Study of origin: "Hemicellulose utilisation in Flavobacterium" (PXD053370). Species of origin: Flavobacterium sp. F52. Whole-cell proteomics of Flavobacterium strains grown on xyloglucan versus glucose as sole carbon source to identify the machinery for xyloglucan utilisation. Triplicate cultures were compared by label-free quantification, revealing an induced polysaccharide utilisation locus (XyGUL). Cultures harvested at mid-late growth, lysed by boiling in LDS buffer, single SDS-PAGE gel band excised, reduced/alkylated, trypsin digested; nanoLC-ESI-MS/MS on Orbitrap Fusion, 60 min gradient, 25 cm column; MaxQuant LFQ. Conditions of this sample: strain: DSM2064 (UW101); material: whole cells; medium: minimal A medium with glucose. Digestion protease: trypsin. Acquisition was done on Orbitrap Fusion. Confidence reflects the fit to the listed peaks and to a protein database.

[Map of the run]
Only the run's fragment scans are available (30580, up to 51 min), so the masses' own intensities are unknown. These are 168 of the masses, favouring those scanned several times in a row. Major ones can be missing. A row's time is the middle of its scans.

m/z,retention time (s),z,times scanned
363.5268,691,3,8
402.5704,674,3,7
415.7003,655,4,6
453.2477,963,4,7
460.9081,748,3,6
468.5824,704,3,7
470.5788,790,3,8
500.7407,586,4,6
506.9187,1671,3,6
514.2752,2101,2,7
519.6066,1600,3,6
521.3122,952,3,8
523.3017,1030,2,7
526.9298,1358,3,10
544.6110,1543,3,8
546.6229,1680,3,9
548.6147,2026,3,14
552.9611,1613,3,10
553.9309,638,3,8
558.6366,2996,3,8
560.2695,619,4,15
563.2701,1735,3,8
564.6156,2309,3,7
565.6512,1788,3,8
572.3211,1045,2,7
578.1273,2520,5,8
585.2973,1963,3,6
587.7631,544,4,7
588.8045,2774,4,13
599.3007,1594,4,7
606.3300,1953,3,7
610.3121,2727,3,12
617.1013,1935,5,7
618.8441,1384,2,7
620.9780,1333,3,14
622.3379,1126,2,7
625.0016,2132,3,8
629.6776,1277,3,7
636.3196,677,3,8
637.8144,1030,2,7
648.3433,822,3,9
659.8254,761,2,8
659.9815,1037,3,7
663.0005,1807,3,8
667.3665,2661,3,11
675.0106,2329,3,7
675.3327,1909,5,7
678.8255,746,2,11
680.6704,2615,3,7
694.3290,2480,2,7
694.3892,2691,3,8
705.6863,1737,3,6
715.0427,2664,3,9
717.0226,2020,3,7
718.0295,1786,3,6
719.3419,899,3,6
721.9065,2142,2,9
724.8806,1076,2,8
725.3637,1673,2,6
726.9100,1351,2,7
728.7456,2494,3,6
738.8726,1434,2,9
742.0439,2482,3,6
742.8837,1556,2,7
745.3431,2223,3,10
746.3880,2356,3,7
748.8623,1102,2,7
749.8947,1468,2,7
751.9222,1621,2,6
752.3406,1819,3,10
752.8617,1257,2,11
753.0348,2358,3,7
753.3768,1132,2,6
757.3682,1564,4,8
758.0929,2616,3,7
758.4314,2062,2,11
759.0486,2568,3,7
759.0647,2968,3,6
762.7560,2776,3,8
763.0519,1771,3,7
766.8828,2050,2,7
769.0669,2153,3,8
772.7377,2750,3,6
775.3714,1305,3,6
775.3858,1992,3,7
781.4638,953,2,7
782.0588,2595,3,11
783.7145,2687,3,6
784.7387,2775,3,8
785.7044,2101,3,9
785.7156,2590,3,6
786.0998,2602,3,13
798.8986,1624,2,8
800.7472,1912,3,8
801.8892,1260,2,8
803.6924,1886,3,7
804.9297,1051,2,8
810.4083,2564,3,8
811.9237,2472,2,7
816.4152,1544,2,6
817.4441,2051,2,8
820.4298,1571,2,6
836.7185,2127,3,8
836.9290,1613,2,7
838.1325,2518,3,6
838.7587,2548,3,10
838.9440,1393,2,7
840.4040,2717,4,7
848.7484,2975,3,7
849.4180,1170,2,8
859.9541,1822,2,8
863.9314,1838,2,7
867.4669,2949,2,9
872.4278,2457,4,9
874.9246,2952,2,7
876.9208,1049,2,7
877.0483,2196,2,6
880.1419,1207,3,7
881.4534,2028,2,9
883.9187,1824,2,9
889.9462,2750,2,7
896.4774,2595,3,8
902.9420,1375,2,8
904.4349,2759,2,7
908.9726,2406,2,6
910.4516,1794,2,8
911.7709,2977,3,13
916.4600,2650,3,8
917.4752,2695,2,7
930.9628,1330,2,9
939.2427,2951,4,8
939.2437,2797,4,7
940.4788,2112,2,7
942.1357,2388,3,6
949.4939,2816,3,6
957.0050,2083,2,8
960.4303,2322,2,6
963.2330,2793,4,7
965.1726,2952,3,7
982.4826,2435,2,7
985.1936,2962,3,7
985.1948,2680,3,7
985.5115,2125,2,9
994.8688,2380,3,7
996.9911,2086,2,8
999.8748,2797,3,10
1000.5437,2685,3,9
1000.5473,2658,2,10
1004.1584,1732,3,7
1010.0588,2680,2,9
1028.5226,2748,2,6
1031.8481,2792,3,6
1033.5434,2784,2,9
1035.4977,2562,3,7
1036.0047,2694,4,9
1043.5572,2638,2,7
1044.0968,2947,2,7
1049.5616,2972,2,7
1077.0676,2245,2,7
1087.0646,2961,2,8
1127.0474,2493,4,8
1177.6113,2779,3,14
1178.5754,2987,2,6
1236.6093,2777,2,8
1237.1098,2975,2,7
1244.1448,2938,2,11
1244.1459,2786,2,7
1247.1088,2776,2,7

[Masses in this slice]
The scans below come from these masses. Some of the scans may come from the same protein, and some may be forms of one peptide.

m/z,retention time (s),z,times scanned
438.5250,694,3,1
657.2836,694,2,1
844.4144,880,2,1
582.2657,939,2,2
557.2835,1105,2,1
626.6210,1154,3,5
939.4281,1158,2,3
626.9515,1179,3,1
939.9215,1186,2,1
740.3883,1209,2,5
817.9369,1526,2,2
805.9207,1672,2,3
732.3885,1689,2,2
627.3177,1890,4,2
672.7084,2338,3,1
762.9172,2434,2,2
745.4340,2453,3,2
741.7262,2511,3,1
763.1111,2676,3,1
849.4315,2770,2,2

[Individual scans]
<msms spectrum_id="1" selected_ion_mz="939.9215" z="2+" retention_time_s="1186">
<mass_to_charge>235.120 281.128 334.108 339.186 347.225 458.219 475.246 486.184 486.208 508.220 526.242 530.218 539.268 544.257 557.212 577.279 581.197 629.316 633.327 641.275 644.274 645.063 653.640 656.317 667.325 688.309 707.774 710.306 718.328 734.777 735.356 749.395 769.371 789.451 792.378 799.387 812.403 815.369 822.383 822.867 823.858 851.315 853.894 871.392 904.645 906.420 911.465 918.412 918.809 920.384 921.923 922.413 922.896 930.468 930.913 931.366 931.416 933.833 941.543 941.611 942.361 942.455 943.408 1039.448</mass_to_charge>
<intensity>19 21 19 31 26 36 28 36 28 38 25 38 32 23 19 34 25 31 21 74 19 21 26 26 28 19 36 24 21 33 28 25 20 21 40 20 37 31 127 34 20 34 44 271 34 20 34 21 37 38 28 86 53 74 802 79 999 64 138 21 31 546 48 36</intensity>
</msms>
Call: HPQYN[Deamidated]SITDSPYHYR
Match confidence: strong
Alternatives: nothing close
Annotated peaks: 235.120 = b2; 458.219 = y3-NH3; 475.246 = y3; 526.242 = b4; 641.275 = b5; 718.328 = y5-NH3; 735.356 = y5; 822.383 = y6; 822.867 = y13 2+; 871.392 = y14 2+; 920.384 = y7-NH3; 930.913 = parent-H2O 2+; 931.416 = parent-NH3 2+; 1039.448 = b9-H2O

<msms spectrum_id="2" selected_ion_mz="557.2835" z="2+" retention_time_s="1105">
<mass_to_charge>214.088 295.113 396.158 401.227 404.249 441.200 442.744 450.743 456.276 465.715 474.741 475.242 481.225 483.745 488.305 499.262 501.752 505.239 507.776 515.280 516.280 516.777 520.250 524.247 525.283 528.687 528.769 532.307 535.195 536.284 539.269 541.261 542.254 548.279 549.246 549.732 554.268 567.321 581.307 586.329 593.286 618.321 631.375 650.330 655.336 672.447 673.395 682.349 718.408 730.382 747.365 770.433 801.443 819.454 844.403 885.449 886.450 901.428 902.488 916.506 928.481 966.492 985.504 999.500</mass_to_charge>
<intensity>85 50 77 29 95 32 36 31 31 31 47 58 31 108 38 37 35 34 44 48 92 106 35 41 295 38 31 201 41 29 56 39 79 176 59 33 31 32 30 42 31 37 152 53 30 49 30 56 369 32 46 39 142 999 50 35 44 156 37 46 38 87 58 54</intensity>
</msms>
Call: FM[Oxidation]TSVQGSIK
Match confidence: very strong
Alternatives: nothing close
Annotated peaks: 295.113 = b2; 396.158 = b3; 401.227 = y8-H2O 2+; 404.249 = y4; 474.741 = y9-H2O 2+; 483.745 = y9 2+; 515.280 = y5-NH3; 525.283 = parent-CH4SO 2+; 532.307 = y5; 548.279 = parent-H2O 2+; 631.375 = y6; 718.408 = y7; 801.443 = y8-H2O; 819.454 = y8; 902.488 = y9-CH4SO; 966.492 = y9

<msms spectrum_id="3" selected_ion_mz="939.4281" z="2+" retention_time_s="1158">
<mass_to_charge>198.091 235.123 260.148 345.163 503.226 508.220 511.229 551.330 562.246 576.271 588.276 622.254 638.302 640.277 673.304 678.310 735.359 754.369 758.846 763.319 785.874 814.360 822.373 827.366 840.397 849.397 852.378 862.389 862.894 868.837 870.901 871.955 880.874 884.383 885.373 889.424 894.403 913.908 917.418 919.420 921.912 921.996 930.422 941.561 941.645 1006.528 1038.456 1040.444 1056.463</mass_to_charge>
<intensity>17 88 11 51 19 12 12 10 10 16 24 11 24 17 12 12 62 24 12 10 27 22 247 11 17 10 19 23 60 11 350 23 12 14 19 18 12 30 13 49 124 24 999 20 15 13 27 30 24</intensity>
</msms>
Against scan 1, this peptide measures about 0.99 Da lighter. Shared peaks include that scan's b2 and y5. Shifted by that mass, divided by the ion's charge: scan 1's b5 to 640.277, y13 2+ to 822.373, y14 2+ to 870.901.
Call: HPQYNSITDSPYHYR
Match confidence: very strong
Alternatives: nothing close
Annotated peaks: 235.123 = b2; 345.163 = b3-H2O; 503.226 = PQYN internal; 508.220 = b4-H2O; 511.229 = y8-NH3 2+; 576.271 = y9 2+; 638.302 = y4; 640.277 = b5; 735.359 = y5; 822.373 = y13 2+; 840.397 = b7; 852.378 = b14 2+; 862.389 = y14-NH3 2+; 870.901 = y14 2+; 919.420 = y7-H2O; 930.422 = parent-H2O 2+; 1038.456 = y8; 1056.463 = b9

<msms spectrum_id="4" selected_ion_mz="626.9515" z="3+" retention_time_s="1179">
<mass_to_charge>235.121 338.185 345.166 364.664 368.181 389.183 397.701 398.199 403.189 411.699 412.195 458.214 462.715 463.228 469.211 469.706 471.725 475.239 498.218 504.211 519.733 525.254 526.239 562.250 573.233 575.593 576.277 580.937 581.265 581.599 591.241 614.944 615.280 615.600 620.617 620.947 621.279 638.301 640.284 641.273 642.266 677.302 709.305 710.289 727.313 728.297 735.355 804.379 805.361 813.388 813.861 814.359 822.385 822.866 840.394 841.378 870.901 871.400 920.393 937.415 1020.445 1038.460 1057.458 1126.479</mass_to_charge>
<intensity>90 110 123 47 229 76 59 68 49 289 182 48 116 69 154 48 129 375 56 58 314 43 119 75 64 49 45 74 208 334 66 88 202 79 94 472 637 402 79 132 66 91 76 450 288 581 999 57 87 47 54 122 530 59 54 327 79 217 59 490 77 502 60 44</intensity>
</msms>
Call: not identified
Part of the spectrum fits: HPQYNSITDSPYHYR/3 at m/z 626.62, with 235.121 = b2; 338.185 = y2; 475.239 = y3; 526.239 = b4; 638.301 = y4; 640.284 = b5; 727.313 = b6; 735.355 = y5; 822.385 = y6; 840.394 = b7; 937.415 = y7; 1038.460 = y8

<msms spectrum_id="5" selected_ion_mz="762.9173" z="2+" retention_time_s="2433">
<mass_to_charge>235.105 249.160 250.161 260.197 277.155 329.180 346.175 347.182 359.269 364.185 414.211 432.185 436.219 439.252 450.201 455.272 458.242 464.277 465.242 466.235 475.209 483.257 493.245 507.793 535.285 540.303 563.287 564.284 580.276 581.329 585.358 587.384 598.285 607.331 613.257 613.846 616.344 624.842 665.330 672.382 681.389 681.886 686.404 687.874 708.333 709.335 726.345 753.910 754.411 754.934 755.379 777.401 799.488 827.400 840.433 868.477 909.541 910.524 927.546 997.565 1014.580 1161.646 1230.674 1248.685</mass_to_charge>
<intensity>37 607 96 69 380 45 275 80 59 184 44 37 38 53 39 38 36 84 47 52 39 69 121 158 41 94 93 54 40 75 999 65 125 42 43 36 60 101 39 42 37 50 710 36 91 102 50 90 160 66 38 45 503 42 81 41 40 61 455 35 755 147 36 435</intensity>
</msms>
Call: YISFSQLTPEVIK
Match confidence: very strong
Alternatives: nothing close
Annotated peaks: 235.105 = SF internal; 249.160 = a2; 260.197 = y2; 277.155 = b2; 329.180 = SQL internal; 346.175 = b3-H2O; 364.185 = b3; 439.252 = PEVI internal; 455.272 = y8-H2O 2+; 464.277 = y8 2+; 493.245 = b4-H2O; 507.793 = y9 2+; 580.276 = b5-H2O; 581.329 = y10 2+; 585.358 = y5; 598.285 = b5; 624.842 = y11 2+; 672.382 = y12-H2O 2+; 681.389 = y12 2+; 681.886 = y12 2+ isotope; 686.404 = y6; 708.333 = b6-H2O; 726.345 = b6; 753.910 = parent-H2O 2+; 754.411 = parent-H2O 2+ isotope; 799.488 = y7; 909.541 = y8-H2O; 910.524 = y8-NH3; 927.546 = y8; 1014.580 = y9; 1161.646 = y10; 1230.674 = y11-H2O; 1248.685 = y11

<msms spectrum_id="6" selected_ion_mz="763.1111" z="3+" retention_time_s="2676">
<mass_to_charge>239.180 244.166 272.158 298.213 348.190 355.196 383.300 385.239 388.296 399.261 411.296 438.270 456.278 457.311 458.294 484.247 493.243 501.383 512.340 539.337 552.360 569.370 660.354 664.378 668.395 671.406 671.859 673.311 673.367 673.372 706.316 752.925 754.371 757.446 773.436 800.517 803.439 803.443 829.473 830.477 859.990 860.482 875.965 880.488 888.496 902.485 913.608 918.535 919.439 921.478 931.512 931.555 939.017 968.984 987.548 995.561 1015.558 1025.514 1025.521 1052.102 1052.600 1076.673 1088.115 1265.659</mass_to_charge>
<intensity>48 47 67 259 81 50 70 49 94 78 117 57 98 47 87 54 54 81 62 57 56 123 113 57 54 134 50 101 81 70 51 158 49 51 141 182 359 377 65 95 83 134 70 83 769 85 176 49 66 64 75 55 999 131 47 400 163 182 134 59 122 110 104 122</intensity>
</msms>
Call: IALITGITGQDGAYLADLLLKK
Match confidence: very strong
Alternatives: nothing close
Annotated peaks: 272.158 = ITG internal; 298.213 = b3; 348.190 = AYL internal; 383.300 = a4; 388.296 = y3; 399.261 = ALIT internal; 411.296 = b4; 457.311 = y8 2+; 501.383 = y4; 512.340 = b5; 569.370 = b6; 752.925 = y14 2+; 757.446 = parent-NH3 3+; 800.517 = y7; 803.443 = y15 2+; 859.990 = y16 2+; 888.496 = y17 2+; 913.608 = y8; 939.017 = y18 2+; 995.561 = y19 2+; 1052.102 = y20 2+; 1052.600 = y20 2+ isotope; 1076.673 = y9

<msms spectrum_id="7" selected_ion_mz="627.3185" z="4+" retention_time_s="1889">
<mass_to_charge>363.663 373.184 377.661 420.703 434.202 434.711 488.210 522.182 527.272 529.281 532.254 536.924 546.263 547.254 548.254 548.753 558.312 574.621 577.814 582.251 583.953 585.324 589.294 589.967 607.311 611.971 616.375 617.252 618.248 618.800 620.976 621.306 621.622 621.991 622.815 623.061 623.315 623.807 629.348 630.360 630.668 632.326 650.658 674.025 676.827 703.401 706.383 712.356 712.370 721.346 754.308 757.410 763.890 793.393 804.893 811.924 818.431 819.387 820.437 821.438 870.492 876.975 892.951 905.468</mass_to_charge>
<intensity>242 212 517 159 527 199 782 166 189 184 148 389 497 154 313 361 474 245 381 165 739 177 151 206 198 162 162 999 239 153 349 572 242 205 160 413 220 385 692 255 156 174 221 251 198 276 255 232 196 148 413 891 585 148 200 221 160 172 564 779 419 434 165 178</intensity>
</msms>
Call: RTDDEHLLDKEFHLQAFVHR
Match confidence: very strong
Alternatives: nothing close
Annotated peaks: 373.184 = b3; 377.661 = b6 2+; 434.202 = b7 2+; 488.210 = b4; 546.263 = b13 3+; 548.254 = b9 2+; 548.753 = b9 2+ isotope; 558.312 = y4; 577.814 = y9 2+; 583.953 = b14 3+; 617.252 = b5; 622.815 = parent-H2O 4+; 623.061 = parent-NH3 4+; 623.315 = parent-NH3 4+ isotope; 629.348 = y5; 630.668 = y15 3+; 676.827 = b11 2+; 706.383 = y11 2+; 754.308 = b6; 757.410 = y6; 763.890 = y12 2+; 811.924 = y13-NH3 2+; 820.437 = y13 2+; 870.492 = y7; 876.975 = y14 2+

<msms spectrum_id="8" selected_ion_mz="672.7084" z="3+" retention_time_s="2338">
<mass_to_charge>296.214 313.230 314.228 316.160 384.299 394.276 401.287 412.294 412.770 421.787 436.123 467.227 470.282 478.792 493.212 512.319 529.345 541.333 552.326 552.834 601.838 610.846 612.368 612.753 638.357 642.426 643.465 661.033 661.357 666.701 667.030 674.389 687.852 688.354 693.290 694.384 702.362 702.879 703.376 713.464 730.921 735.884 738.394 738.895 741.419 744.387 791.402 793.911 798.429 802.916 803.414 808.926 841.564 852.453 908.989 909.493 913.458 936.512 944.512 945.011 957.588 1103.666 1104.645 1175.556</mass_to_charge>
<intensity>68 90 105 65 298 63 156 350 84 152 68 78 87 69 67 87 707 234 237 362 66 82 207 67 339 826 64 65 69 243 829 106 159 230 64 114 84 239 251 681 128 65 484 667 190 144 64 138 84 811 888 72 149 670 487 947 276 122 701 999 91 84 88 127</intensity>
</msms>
Call: KALVEAEGDFDKAIQILR
Match confidence: very strong
Alternatives: nothing close
Annotated peaks: 384.299 = a4; 394.276 = b4-H2O; 401.287 = y3; 412.294 = b4; 412.770 = y7-NH3 2+; 470.282 = y8-NH3 2+; 478.792 = y8 2+; 512.319 = y4-NH3; 529.345 = y4; 541.333 = b5; 552.326 = y9 2+; 612.368 = b6; 638.357 = y11 2+; 642.426 = y5; 666.701 = parent-H2O 3+; 667.030 = parent-NH3 3+; 687.852 = b13 2+; 688.354 = b13 2+ isotope; 702.879 = y12 2+; 703.376 = y12 2+ isotope; 713.464 = y6; 735.884 = b14-NH3 2+; 738.394 = y13 2+; 738.895 = y13 2+ isotope; 741.419 = b7; 744.387 = b14 2+; 793.911 = y14-H2O 2+; 798.429 = b8; 802.916 = y14 2+; 803.414 = y14 2+ isotope; 841.564 = y7; 852.453 = y15 2+; 908.989 = y16 2+; 909.493 = y16 2+ isotope; 913.458 = b9; 944.512 = y17 2+; 945.011 = y17 2+ isotope; 1103.666 = y9; 1175.556 = b11

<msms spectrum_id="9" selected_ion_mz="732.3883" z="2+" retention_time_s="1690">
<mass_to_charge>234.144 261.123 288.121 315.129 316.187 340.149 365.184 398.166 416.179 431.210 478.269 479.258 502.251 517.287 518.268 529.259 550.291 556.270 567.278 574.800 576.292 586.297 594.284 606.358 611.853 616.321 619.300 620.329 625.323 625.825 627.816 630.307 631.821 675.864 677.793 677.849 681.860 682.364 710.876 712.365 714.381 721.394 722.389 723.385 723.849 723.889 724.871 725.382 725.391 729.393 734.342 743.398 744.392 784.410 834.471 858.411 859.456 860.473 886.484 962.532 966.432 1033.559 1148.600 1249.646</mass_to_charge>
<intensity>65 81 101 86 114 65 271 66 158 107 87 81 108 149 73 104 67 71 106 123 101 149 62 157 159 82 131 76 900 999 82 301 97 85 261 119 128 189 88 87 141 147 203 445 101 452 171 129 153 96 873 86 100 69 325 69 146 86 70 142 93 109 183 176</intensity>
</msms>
Call: TLTDAQIDKIMSK
Match confidence: very strong
Alternatives: nothing close
Annotated peaks: 234.144 = y2; 315.129 = DAQ internal; 316.187 = b3; 365.184 = y3; 416.179 = TDAQ internal; 431.210 = b4; 478.269 = y4; 502.251 = b5; 517.287 = y9 2+; 574.800 = y10 2+; 606.358 = y5; 616.321 = y11-H2O 2+; 625.323 = y11 2+; 625.825 = y11 2+ isotope; 630.307 = b6; 681.860 = y12 2+; 682.364 = y12 2+ isotope; 721.394 = y6; 723.385 = parent-H2O 2+; 723.889 = parent-NH3 2+; 725.382 = b7-H2O; 743.398 = b7; 834.471 = y7; 858.411 = b8; 962.532 = y8; 1033.559 = y9; 1148.600 = y10; 1249.646 = y11

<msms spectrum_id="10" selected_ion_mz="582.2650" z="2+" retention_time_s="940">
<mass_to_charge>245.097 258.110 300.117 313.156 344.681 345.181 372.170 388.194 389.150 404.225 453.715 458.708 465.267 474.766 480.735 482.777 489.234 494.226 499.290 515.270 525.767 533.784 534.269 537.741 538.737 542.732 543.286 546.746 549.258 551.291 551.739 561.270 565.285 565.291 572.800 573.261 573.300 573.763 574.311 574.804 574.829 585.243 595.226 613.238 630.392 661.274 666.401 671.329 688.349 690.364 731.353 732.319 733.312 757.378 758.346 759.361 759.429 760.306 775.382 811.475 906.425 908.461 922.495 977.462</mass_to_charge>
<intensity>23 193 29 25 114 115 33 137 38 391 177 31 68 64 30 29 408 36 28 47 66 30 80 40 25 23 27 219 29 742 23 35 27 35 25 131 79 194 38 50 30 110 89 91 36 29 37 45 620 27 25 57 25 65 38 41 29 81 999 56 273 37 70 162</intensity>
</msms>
Call: ADAMSHFGTAR
Match confidence: very strong
Alternatives: nothing close
Annotated peaks: 258.110 = b3; 344.681 = y6 2+; 388.194 = y7 2+; 389.150 = b4; 404.225 = y4; 453.715 = y8 2+; 489.234 = y9 2+; 534.269 = y5-NH3; 537.741 = y10-H2O 2+; 546.746 = y10 2+; 551.291 = y5; 573.261 = parent-H2O 2+; 585.243 = a6; 595.226 = b6-H2O; 613.238 = b6; 671.329 = y6-NH3; 688.349 = y6; 757.378 = y7-H2O; 758.346 = y7-NH3; 760.306 = b7; 775.382 = y7; 906.425 = y8; 977.462 = y9

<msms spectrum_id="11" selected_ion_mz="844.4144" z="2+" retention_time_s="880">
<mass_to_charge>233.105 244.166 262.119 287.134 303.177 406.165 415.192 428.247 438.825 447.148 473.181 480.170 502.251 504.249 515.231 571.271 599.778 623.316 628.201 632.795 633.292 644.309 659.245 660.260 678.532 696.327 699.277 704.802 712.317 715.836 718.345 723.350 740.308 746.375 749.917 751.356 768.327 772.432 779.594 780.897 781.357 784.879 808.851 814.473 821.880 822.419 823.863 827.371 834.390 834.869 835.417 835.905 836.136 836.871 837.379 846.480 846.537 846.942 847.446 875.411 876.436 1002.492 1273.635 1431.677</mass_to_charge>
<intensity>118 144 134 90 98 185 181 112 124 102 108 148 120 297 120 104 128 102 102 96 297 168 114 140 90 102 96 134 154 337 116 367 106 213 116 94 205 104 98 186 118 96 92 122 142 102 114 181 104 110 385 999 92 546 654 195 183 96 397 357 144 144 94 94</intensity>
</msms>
Call: ELQEANKELEQSNR
Match confidence: strong
Alternatives: nothing close
Annotated peaks: 504.249 = y4; 571.271 = b5; 633.292 = y5; 723.350 = y12 2+; 746.375 = y6; 835.905 = parent-NH3 2+; 875.411 = y7

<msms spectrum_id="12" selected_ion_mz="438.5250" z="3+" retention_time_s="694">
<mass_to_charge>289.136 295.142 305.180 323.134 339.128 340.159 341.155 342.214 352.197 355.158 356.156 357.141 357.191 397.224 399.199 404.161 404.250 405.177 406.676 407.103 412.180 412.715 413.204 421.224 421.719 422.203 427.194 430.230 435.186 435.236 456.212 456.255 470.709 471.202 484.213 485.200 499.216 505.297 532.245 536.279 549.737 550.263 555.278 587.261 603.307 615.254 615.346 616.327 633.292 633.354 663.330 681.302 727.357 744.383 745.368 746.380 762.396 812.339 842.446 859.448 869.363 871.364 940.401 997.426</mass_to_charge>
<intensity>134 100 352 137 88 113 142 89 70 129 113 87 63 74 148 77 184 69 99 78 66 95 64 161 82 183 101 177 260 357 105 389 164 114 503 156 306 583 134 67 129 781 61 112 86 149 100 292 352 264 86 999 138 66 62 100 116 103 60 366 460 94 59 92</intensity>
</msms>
Call: QSTGAGMMDC[Carbamidomethyl]KK
Match confidence: very strong
Alternatives: nothing close
Annotated peaks: 341.155 = y5 2+; 356.156 = b4-H2O; 357.141 = b4-NH3; 404.161 = DC[Carbamidomethyl]K internal; 406.676 = y6 2+; 407.103 = MDC[Carbamidomethyl] internal; 427.194 = b5-H2O; 435.186 = y7 2+; 435.236 = y3; 470.709 = y8 2+; 484.213 = b6-H2O; 485.200 = b6-NH3; 499.216 = y9 2+; 549.737 = y10 2+; 550.263 = y4; 615.254 = b7-H2O; 681.302 = y5; 812.339 = y6; 869.363 = y7; 940.401 = y8; 997.426 = y9
Probably mixed in: NNKVPEQTVTGK/3 at m/z 438.90, with 305.180 = y3; 404.250 = y4; 456.255 = b4; 505.297 = y5; 633.354 = y6; 762.396 = y7; 859.448 = y8

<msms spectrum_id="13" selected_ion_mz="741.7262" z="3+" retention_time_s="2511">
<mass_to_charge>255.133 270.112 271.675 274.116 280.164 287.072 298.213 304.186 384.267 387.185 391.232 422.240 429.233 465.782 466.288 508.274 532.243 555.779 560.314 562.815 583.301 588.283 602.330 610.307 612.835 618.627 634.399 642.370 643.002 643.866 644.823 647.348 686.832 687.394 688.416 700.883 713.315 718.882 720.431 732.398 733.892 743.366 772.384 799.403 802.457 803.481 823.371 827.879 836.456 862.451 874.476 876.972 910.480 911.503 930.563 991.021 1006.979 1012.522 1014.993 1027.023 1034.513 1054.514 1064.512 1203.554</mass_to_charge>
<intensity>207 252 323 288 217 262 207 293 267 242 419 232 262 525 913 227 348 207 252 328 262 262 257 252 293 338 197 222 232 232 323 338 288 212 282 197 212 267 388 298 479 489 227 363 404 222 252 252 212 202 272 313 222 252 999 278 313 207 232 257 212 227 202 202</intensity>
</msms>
Call: unassigned

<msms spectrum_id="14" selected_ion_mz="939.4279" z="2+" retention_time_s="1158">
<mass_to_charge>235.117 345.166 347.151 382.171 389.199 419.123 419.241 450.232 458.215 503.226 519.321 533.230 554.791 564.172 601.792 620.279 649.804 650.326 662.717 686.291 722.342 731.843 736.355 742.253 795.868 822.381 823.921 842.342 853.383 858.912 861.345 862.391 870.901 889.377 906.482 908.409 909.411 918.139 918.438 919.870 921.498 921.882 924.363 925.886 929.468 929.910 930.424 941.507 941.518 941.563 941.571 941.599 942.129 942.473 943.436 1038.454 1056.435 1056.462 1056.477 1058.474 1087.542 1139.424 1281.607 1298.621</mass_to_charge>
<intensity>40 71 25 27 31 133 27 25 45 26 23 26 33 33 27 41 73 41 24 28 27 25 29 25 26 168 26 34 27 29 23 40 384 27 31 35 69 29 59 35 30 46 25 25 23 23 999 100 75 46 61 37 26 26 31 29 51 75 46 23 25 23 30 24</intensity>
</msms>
Same precursor as scan 3 and at about the same time. Recurring here: scan 3's b2, b9, y8 and y14 2+.
Call: HPQYNSITDSPYHYR
Match confidence: strong
Alternatives: nothing close
Annotated peaks: 235.117 = b2; 345.166 = b3-H2O; 458.215 = y3-NH3; 822.381 = y6; 862.391 = y14-NH3 2+; 870.901 = y14 2+; 930.424 = parent-H2O 2+; 1038.454 = y8; 1056.477 = b9

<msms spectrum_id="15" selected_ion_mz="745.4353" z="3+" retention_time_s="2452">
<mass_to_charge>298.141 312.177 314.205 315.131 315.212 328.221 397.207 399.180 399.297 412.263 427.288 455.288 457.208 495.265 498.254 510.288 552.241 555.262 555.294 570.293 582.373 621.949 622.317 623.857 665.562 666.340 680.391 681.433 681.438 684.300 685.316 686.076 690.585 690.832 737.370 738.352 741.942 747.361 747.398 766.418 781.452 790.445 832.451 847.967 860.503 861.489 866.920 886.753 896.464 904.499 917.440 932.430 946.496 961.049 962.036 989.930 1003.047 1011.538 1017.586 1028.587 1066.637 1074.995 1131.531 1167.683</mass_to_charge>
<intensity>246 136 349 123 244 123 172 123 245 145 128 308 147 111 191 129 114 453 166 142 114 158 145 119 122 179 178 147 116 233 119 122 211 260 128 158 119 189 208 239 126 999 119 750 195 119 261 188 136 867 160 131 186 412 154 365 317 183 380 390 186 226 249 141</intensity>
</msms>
Call: TVLLLDPMLATGQSIVAVHKK
Match confidence: very strong
Alternatives: nothing close
Annotated peaks: 314.205 = b3; 399.297 = a4; 412.263 = y3; 427.288 = b4; 457.208 = LDPM internal; 582.373 = y5; 681.438 = y6; 781.452 = y15-H2O 2+; 790.445 = y15 2+; 847.967 = y16 2+; 904.499 = y17 2+; 961.049 = y18 2+; 1017.586 = y19 2+; 1066.637 = y10; 1167.683 = y11

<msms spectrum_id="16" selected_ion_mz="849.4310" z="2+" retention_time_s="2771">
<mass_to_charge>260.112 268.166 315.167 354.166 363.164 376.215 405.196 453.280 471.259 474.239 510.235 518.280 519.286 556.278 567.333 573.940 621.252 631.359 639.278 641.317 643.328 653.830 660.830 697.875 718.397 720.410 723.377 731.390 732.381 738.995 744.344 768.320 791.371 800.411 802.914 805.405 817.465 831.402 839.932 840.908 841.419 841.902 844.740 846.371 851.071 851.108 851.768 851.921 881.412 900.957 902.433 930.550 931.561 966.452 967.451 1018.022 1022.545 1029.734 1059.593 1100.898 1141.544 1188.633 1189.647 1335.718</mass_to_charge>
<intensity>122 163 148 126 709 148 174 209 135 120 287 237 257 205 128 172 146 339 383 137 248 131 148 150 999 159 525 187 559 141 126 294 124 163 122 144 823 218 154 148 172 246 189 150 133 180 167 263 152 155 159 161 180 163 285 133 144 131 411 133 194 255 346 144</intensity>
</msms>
Call: SFQFEEIVSLLEEK
Match confidence: very strong
Alternatives: nothing close
Annotated peaks: 363.164 = b3; 405.196 = y3; 510.235 = b4; 518.280 = y4; 631.359 = y5; 639.278 = b5; 718.397 = y6; 723.377 = y12-H2O 2+; 732.381 = y12 2+; 768.320 = b6; 817.465 = y7; 840.908 = parent-NH3 2+; 881.412 = b7; 930.550 = y8; 931.561 = y8 isotope; 1059.593 = y9; 1188.633 = y10; 1189.647 = y10 isotope; 1335.718 = y11

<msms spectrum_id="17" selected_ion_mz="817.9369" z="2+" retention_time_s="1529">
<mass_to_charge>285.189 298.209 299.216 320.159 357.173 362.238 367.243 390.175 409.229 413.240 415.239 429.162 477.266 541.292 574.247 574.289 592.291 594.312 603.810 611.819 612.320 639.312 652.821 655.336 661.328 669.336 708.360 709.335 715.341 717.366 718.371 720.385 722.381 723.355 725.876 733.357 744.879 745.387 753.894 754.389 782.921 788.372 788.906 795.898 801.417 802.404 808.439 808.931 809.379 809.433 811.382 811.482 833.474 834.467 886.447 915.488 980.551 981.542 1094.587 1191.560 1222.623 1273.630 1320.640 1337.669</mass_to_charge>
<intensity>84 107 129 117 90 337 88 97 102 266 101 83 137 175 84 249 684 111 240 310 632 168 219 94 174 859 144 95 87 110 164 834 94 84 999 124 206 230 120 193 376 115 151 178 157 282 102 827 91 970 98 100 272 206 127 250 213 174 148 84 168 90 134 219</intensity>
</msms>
Call: ALLDQNFIKDDSKK
Match confidence: very strong
Alternatives: nothing close
Annotated peaks: 298.209 = b3; 357.173 = LDQ internal; 362.238 = y3; 390.175 = QNF internal; 413.240 = b4; 477.266 = y4; 541.292 = b5; 574.289 = y5-H2O; 592.291 = y5; 611.819 = y10 2+; 655.336 = b6; 669.336 = y11 2+; 717.366 = y12-NH3 2+; 720.385 = y6; 725.876 = y12 2+; 744.879 = b13 2+; 745.387 = b13 2+ isotope; 802.404 = b7; 808.931 = parent-H2O 2+; 809.433 = parent-NH3 2+; 833.474 = y7; 915.488 = b8; 980.551 = y8; 1094.587 = y9; 1222.623 = y10; 1273.630 = b11; 1320.640 = y11-NH3; 1337.669 = y11

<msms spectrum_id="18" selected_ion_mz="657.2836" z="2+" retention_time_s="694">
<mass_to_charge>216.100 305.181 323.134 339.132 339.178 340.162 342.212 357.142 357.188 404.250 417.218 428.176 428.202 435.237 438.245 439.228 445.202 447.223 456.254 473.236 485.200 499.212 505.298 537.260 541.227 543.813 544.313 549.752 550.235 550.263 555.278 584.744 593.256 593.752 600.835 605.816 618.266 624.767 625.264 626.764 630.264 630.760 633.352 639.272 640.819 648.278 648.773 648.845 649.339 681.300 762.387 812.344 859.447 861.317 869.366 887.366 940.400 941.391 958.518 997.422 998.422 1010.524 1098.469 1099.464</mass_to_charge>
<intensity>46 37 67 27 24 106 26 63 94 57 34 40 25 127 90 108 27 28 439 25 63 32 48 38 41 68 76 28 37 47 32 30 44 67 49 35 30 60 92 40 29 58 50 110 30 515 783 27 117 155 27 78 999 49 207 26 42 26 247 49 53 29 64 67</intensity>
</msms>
The same neutral mass as scan 12, in a different charge state and at about the same time. Shared peaks include scan 12's y3, y4, y5, y6, y7, y8, y9 and y9 2+.
Call: QSTGAGMMDC[Carbamidomethyl]KK
Match confidence: very strong
Alternatives: nothing close
Annotated peaks: 216.100 = b2; 357.142 = b4-NH3; 428.176 = b5-NH3; 435.237 = y3; 445.202 = b5; 485.200 = b6-NH3; 499.212 = y9 2+; 541.227 = y10-NH3 2+; 550.263 = y4; 584.744 = y11-NH3 2+; 593.256 = y11 2+; 648.278 = parent-H2O 2+; 648.773 = parent-NH3 2+; 681.300 = y5; 812.344 = y6; 861.317 = b9-H2O; 869.366 = y7; 940.400 = y8; 997.422 = y9; 998.422 = y9 isotope; 1098.469 = y10; 1099.464 = y10 isotope
Probably mixed in: NNKVPEQTVTGK/2 at m/z 657.85, with 305.181 = y3; 357.188 = b3; 404.250 = y4; 456.254 = b4; 505.298 = y5; 633.352 = y6; 859.447 = y8; 958.518 = y9; 1010.524 = b9

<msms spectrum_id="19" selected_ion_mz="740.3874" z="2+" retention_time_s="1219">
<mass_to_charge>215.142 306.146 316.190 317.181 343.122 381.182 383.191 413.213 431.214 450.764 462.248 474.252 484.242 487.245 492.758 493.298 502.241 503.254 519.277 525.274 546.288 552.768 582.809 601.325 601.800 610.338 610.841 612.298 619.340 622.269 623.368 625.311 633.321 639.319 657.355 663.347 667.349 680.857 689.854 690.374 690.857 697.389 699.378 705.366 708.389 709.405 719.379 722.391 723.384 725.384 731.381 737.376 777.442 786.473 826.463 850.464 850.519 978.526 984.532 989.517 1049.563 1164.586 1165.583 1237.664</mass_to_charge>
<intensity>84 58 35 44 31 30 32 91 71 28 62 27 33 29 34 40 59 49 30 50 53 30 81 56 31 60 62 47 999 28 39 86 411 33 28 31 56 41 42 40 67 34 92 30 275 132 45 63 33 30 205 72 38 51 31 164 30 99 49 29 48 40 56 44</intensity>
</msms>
Relative to scan 9, this peptide measures about 16.00 Da heavier. The peaks in common include scan 9's b3 and b4. Shifted by that mass: that scan's y3 to 381.182, y6 to 737.376, y7 to 850.464, y8 to 978.526, y9 to 1049.563.
Call: TLTDAQIDKIM[Oxidation]SK
Match confidence: very strong
Alternatives: nothing close
Annotated peaks: 215.142 = b2; 316.190 = b3; 317.181 = y3-CH4SO; 381.182 = y3; 431.214 = b4; 484.242 = b5-H2O; 582.809 = y10 2+; 601.325 = y11-CH4SO 2+; 612.298 = b6-H2O; 633.321 = y11 2+; 667.349 = b12 2+; 680.857 = y12-H2O 2+; 689.854 = y12 2+; 708.389 = parent-CH4SO 2+; 719.379 = y6-H2O; 725.384 = b7-H2O; 731.381 = parent-H2O 2+; 737.376 = y6; 786.473 = y7-CH4SO; 850.464 = y7; 978.526 = y8; 1049.563 = y9; 1164.586 = y10; 1165.583 = y10 isotope

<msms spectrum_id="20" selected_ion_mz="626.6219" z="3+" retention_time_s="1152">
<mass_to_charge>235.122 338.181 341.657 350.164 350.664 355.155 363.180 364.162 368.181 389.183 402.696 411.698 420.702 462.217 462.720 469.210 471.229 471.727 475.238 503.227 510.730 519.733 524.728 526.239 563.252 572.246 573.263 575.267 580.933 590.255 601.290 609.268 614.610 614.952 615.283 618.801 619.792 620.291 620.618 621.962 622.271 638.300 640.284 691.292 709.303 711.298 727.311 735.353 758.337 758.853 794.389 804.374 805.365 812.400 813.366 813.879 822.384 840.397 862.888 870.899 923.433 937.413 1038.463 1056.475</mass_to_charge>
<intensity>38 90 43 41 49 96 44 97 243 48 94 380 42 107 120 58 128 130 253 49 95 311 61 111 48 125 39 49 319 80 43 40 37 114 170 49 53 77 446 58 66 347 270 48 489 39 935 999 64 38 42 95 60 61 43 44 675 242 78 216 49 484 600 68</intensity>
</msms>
The same neutral mass as scan 3, at another charge and at about the same time. Shared peaks include scan 3's b2, b5, b7, b9, y4, y5, y8 and y14 2+.
Call: HPQYNSITDSPYHYR
Match confidence: very strong
Alternatives: nothing close
Annotated peaks: 235.122 = b2; 338.181 = y2; 355.155 = b6-H2O 2+; 363.180 = b3; 364.162 = b6 2+; 368.181 = y5 2+; 389.183 = PQY internal; 402.696 = y6-H2O 2+; 411.698 = y6 2+; 420.702 = b7 2+; 462.217 = b8-H2O 2+; 462.720 = b8-NH3 2+; 469.210 = y7 2+; 471.229 = b8 2+; 471.727 = b8 2+ isotope; 475.238 = y3; 510.730 = y8-H2O 2+; 519.733 = y8 2+; 526.239 = b4; 563.252 = b10-H2O 2+; 572.246 = b10 2+; 580.933 = y14 3+; 590.255 = PQYNS internal; 619.792 = y10 2+; 620.291 = y4-H2O; 620.618 = parent-H2O 3+; 622.271 = b5-H2O; 638.300 = y4; 640.284 = b5; 709.303 = b6-H2O; 727.311 = b6; 735.353 = y5; 758.337 = y12 2+; 804.374 = y6-H2O; 805.365 = y6-NH3; 812.400 = a7; 813.366 = y13-H2O 2+; 822.384 = y6; 840.397 = b7; 870.899 = y14 2+; 923.433 = b8-H2O; 937.413 = y7; 1038.463 = y8; 1056.475 = b9

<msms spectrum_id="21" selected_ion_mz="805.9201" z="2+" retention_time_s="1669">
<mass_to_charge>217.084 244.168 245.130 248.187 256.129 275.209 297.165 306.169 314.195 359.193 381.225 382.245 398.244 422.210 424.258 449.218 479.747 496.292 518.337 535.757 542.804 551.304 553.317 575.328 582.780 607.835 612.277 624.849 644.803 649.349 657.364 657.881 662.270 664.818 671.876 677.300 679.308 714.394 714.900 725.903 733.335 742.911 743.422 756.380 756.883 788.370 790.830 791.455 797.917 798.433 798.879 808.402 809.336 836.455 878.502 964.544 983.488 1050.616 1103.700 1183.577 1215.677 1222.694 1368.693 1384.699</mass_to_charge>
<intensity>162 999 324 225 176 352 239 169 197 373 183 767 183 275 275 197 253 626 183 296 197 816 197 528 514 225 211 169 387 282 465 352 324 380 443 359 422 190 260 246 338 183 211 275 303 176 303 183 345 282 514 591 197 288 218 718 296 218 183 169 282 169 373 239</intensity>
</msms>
Call: VQSILSHLATSDDPK
Match confidence: strong
Alternatives: nothing close
Annotated peaks: 244.168 = y2; 359.193 = y3; 535.757 = y10 2+; 733.335 = y7; 756.380 = y14 2+; 756.883 = y14 2+ isotope; 878.502 = b8; 983.488 = y9; 1183.577 = y11

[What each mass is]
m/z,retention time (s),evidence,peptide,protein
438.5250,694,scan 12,QSTGAGMMDC[Carbamidomethyl]KK,tsf
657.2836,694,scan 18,QSTGAGMMDC[Carbamidomethyl]KK,tsf
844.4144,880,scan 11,ELQEANKELEQSNR,-
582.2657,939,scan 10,ADAMSHFGTAR,pheT
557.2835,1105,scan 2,FM[Oxidation]TSVQGSIK,-
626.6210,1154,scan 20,HPQYNSITDSPYHYR,-
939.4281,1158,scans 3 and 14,HPQYNSITDSPYHYR,-
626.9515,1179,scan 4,not assigned,-
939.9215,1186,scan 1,HPQYN[Deamidated]SITDSPYHYR,-
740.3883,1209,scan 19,TLTDAQIDKIM[Oxidation]SK,pheT
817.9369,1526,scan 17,ALLDQNFIKDDSKK,tsf
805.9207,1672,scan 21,VQSILSHLATSDDPK,Alanine racemase (A0A444W2J3)
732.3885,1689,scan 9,TLTDAQIDKIMSK,pheT
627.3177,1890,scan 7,RTDDEHLLDKEFHLQAFVHR,-
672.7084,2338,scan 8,KALVEAEGDFDKAIQILR,tsf
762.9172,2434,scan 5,YISFSQLTPEVIK,tsf
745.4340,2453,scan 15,TVLLLDPMLATGQSIVAVHKK,-
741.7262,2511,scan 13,not assigned,-
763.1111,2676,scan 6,IALITGITGQDGAYLADLLLKK,-
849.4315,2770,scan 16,SFQFEEIVSLLEEK,Alanine racemase (A0A444W2J3)

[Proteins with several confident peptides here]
- Scans 5, 8, 12, 17 and 18: 4 peptides of Elongation factor Ts (tsf, A0A444VU99, Flavobacterium anhuiense). These scans cover residues 32-60, 249-261 and 304-317 of its 338 residues.
- Scans 9, 10 and 19: 2 peptides of Phenylalanine--tRNA ligase beta subunit (pheT, A0AAC9D3I0, Flavobacterium anhuiense). These scans cover residues 175-185 and 780-792 of its 806 residues.
- Scans 16 and 21: 2 peptides of Alanine racemase (NU08_0905, A0A444W2J3, Flavobacterium anhuiense). These scans cover residues 445-458 and 614-628 of its 823 residues.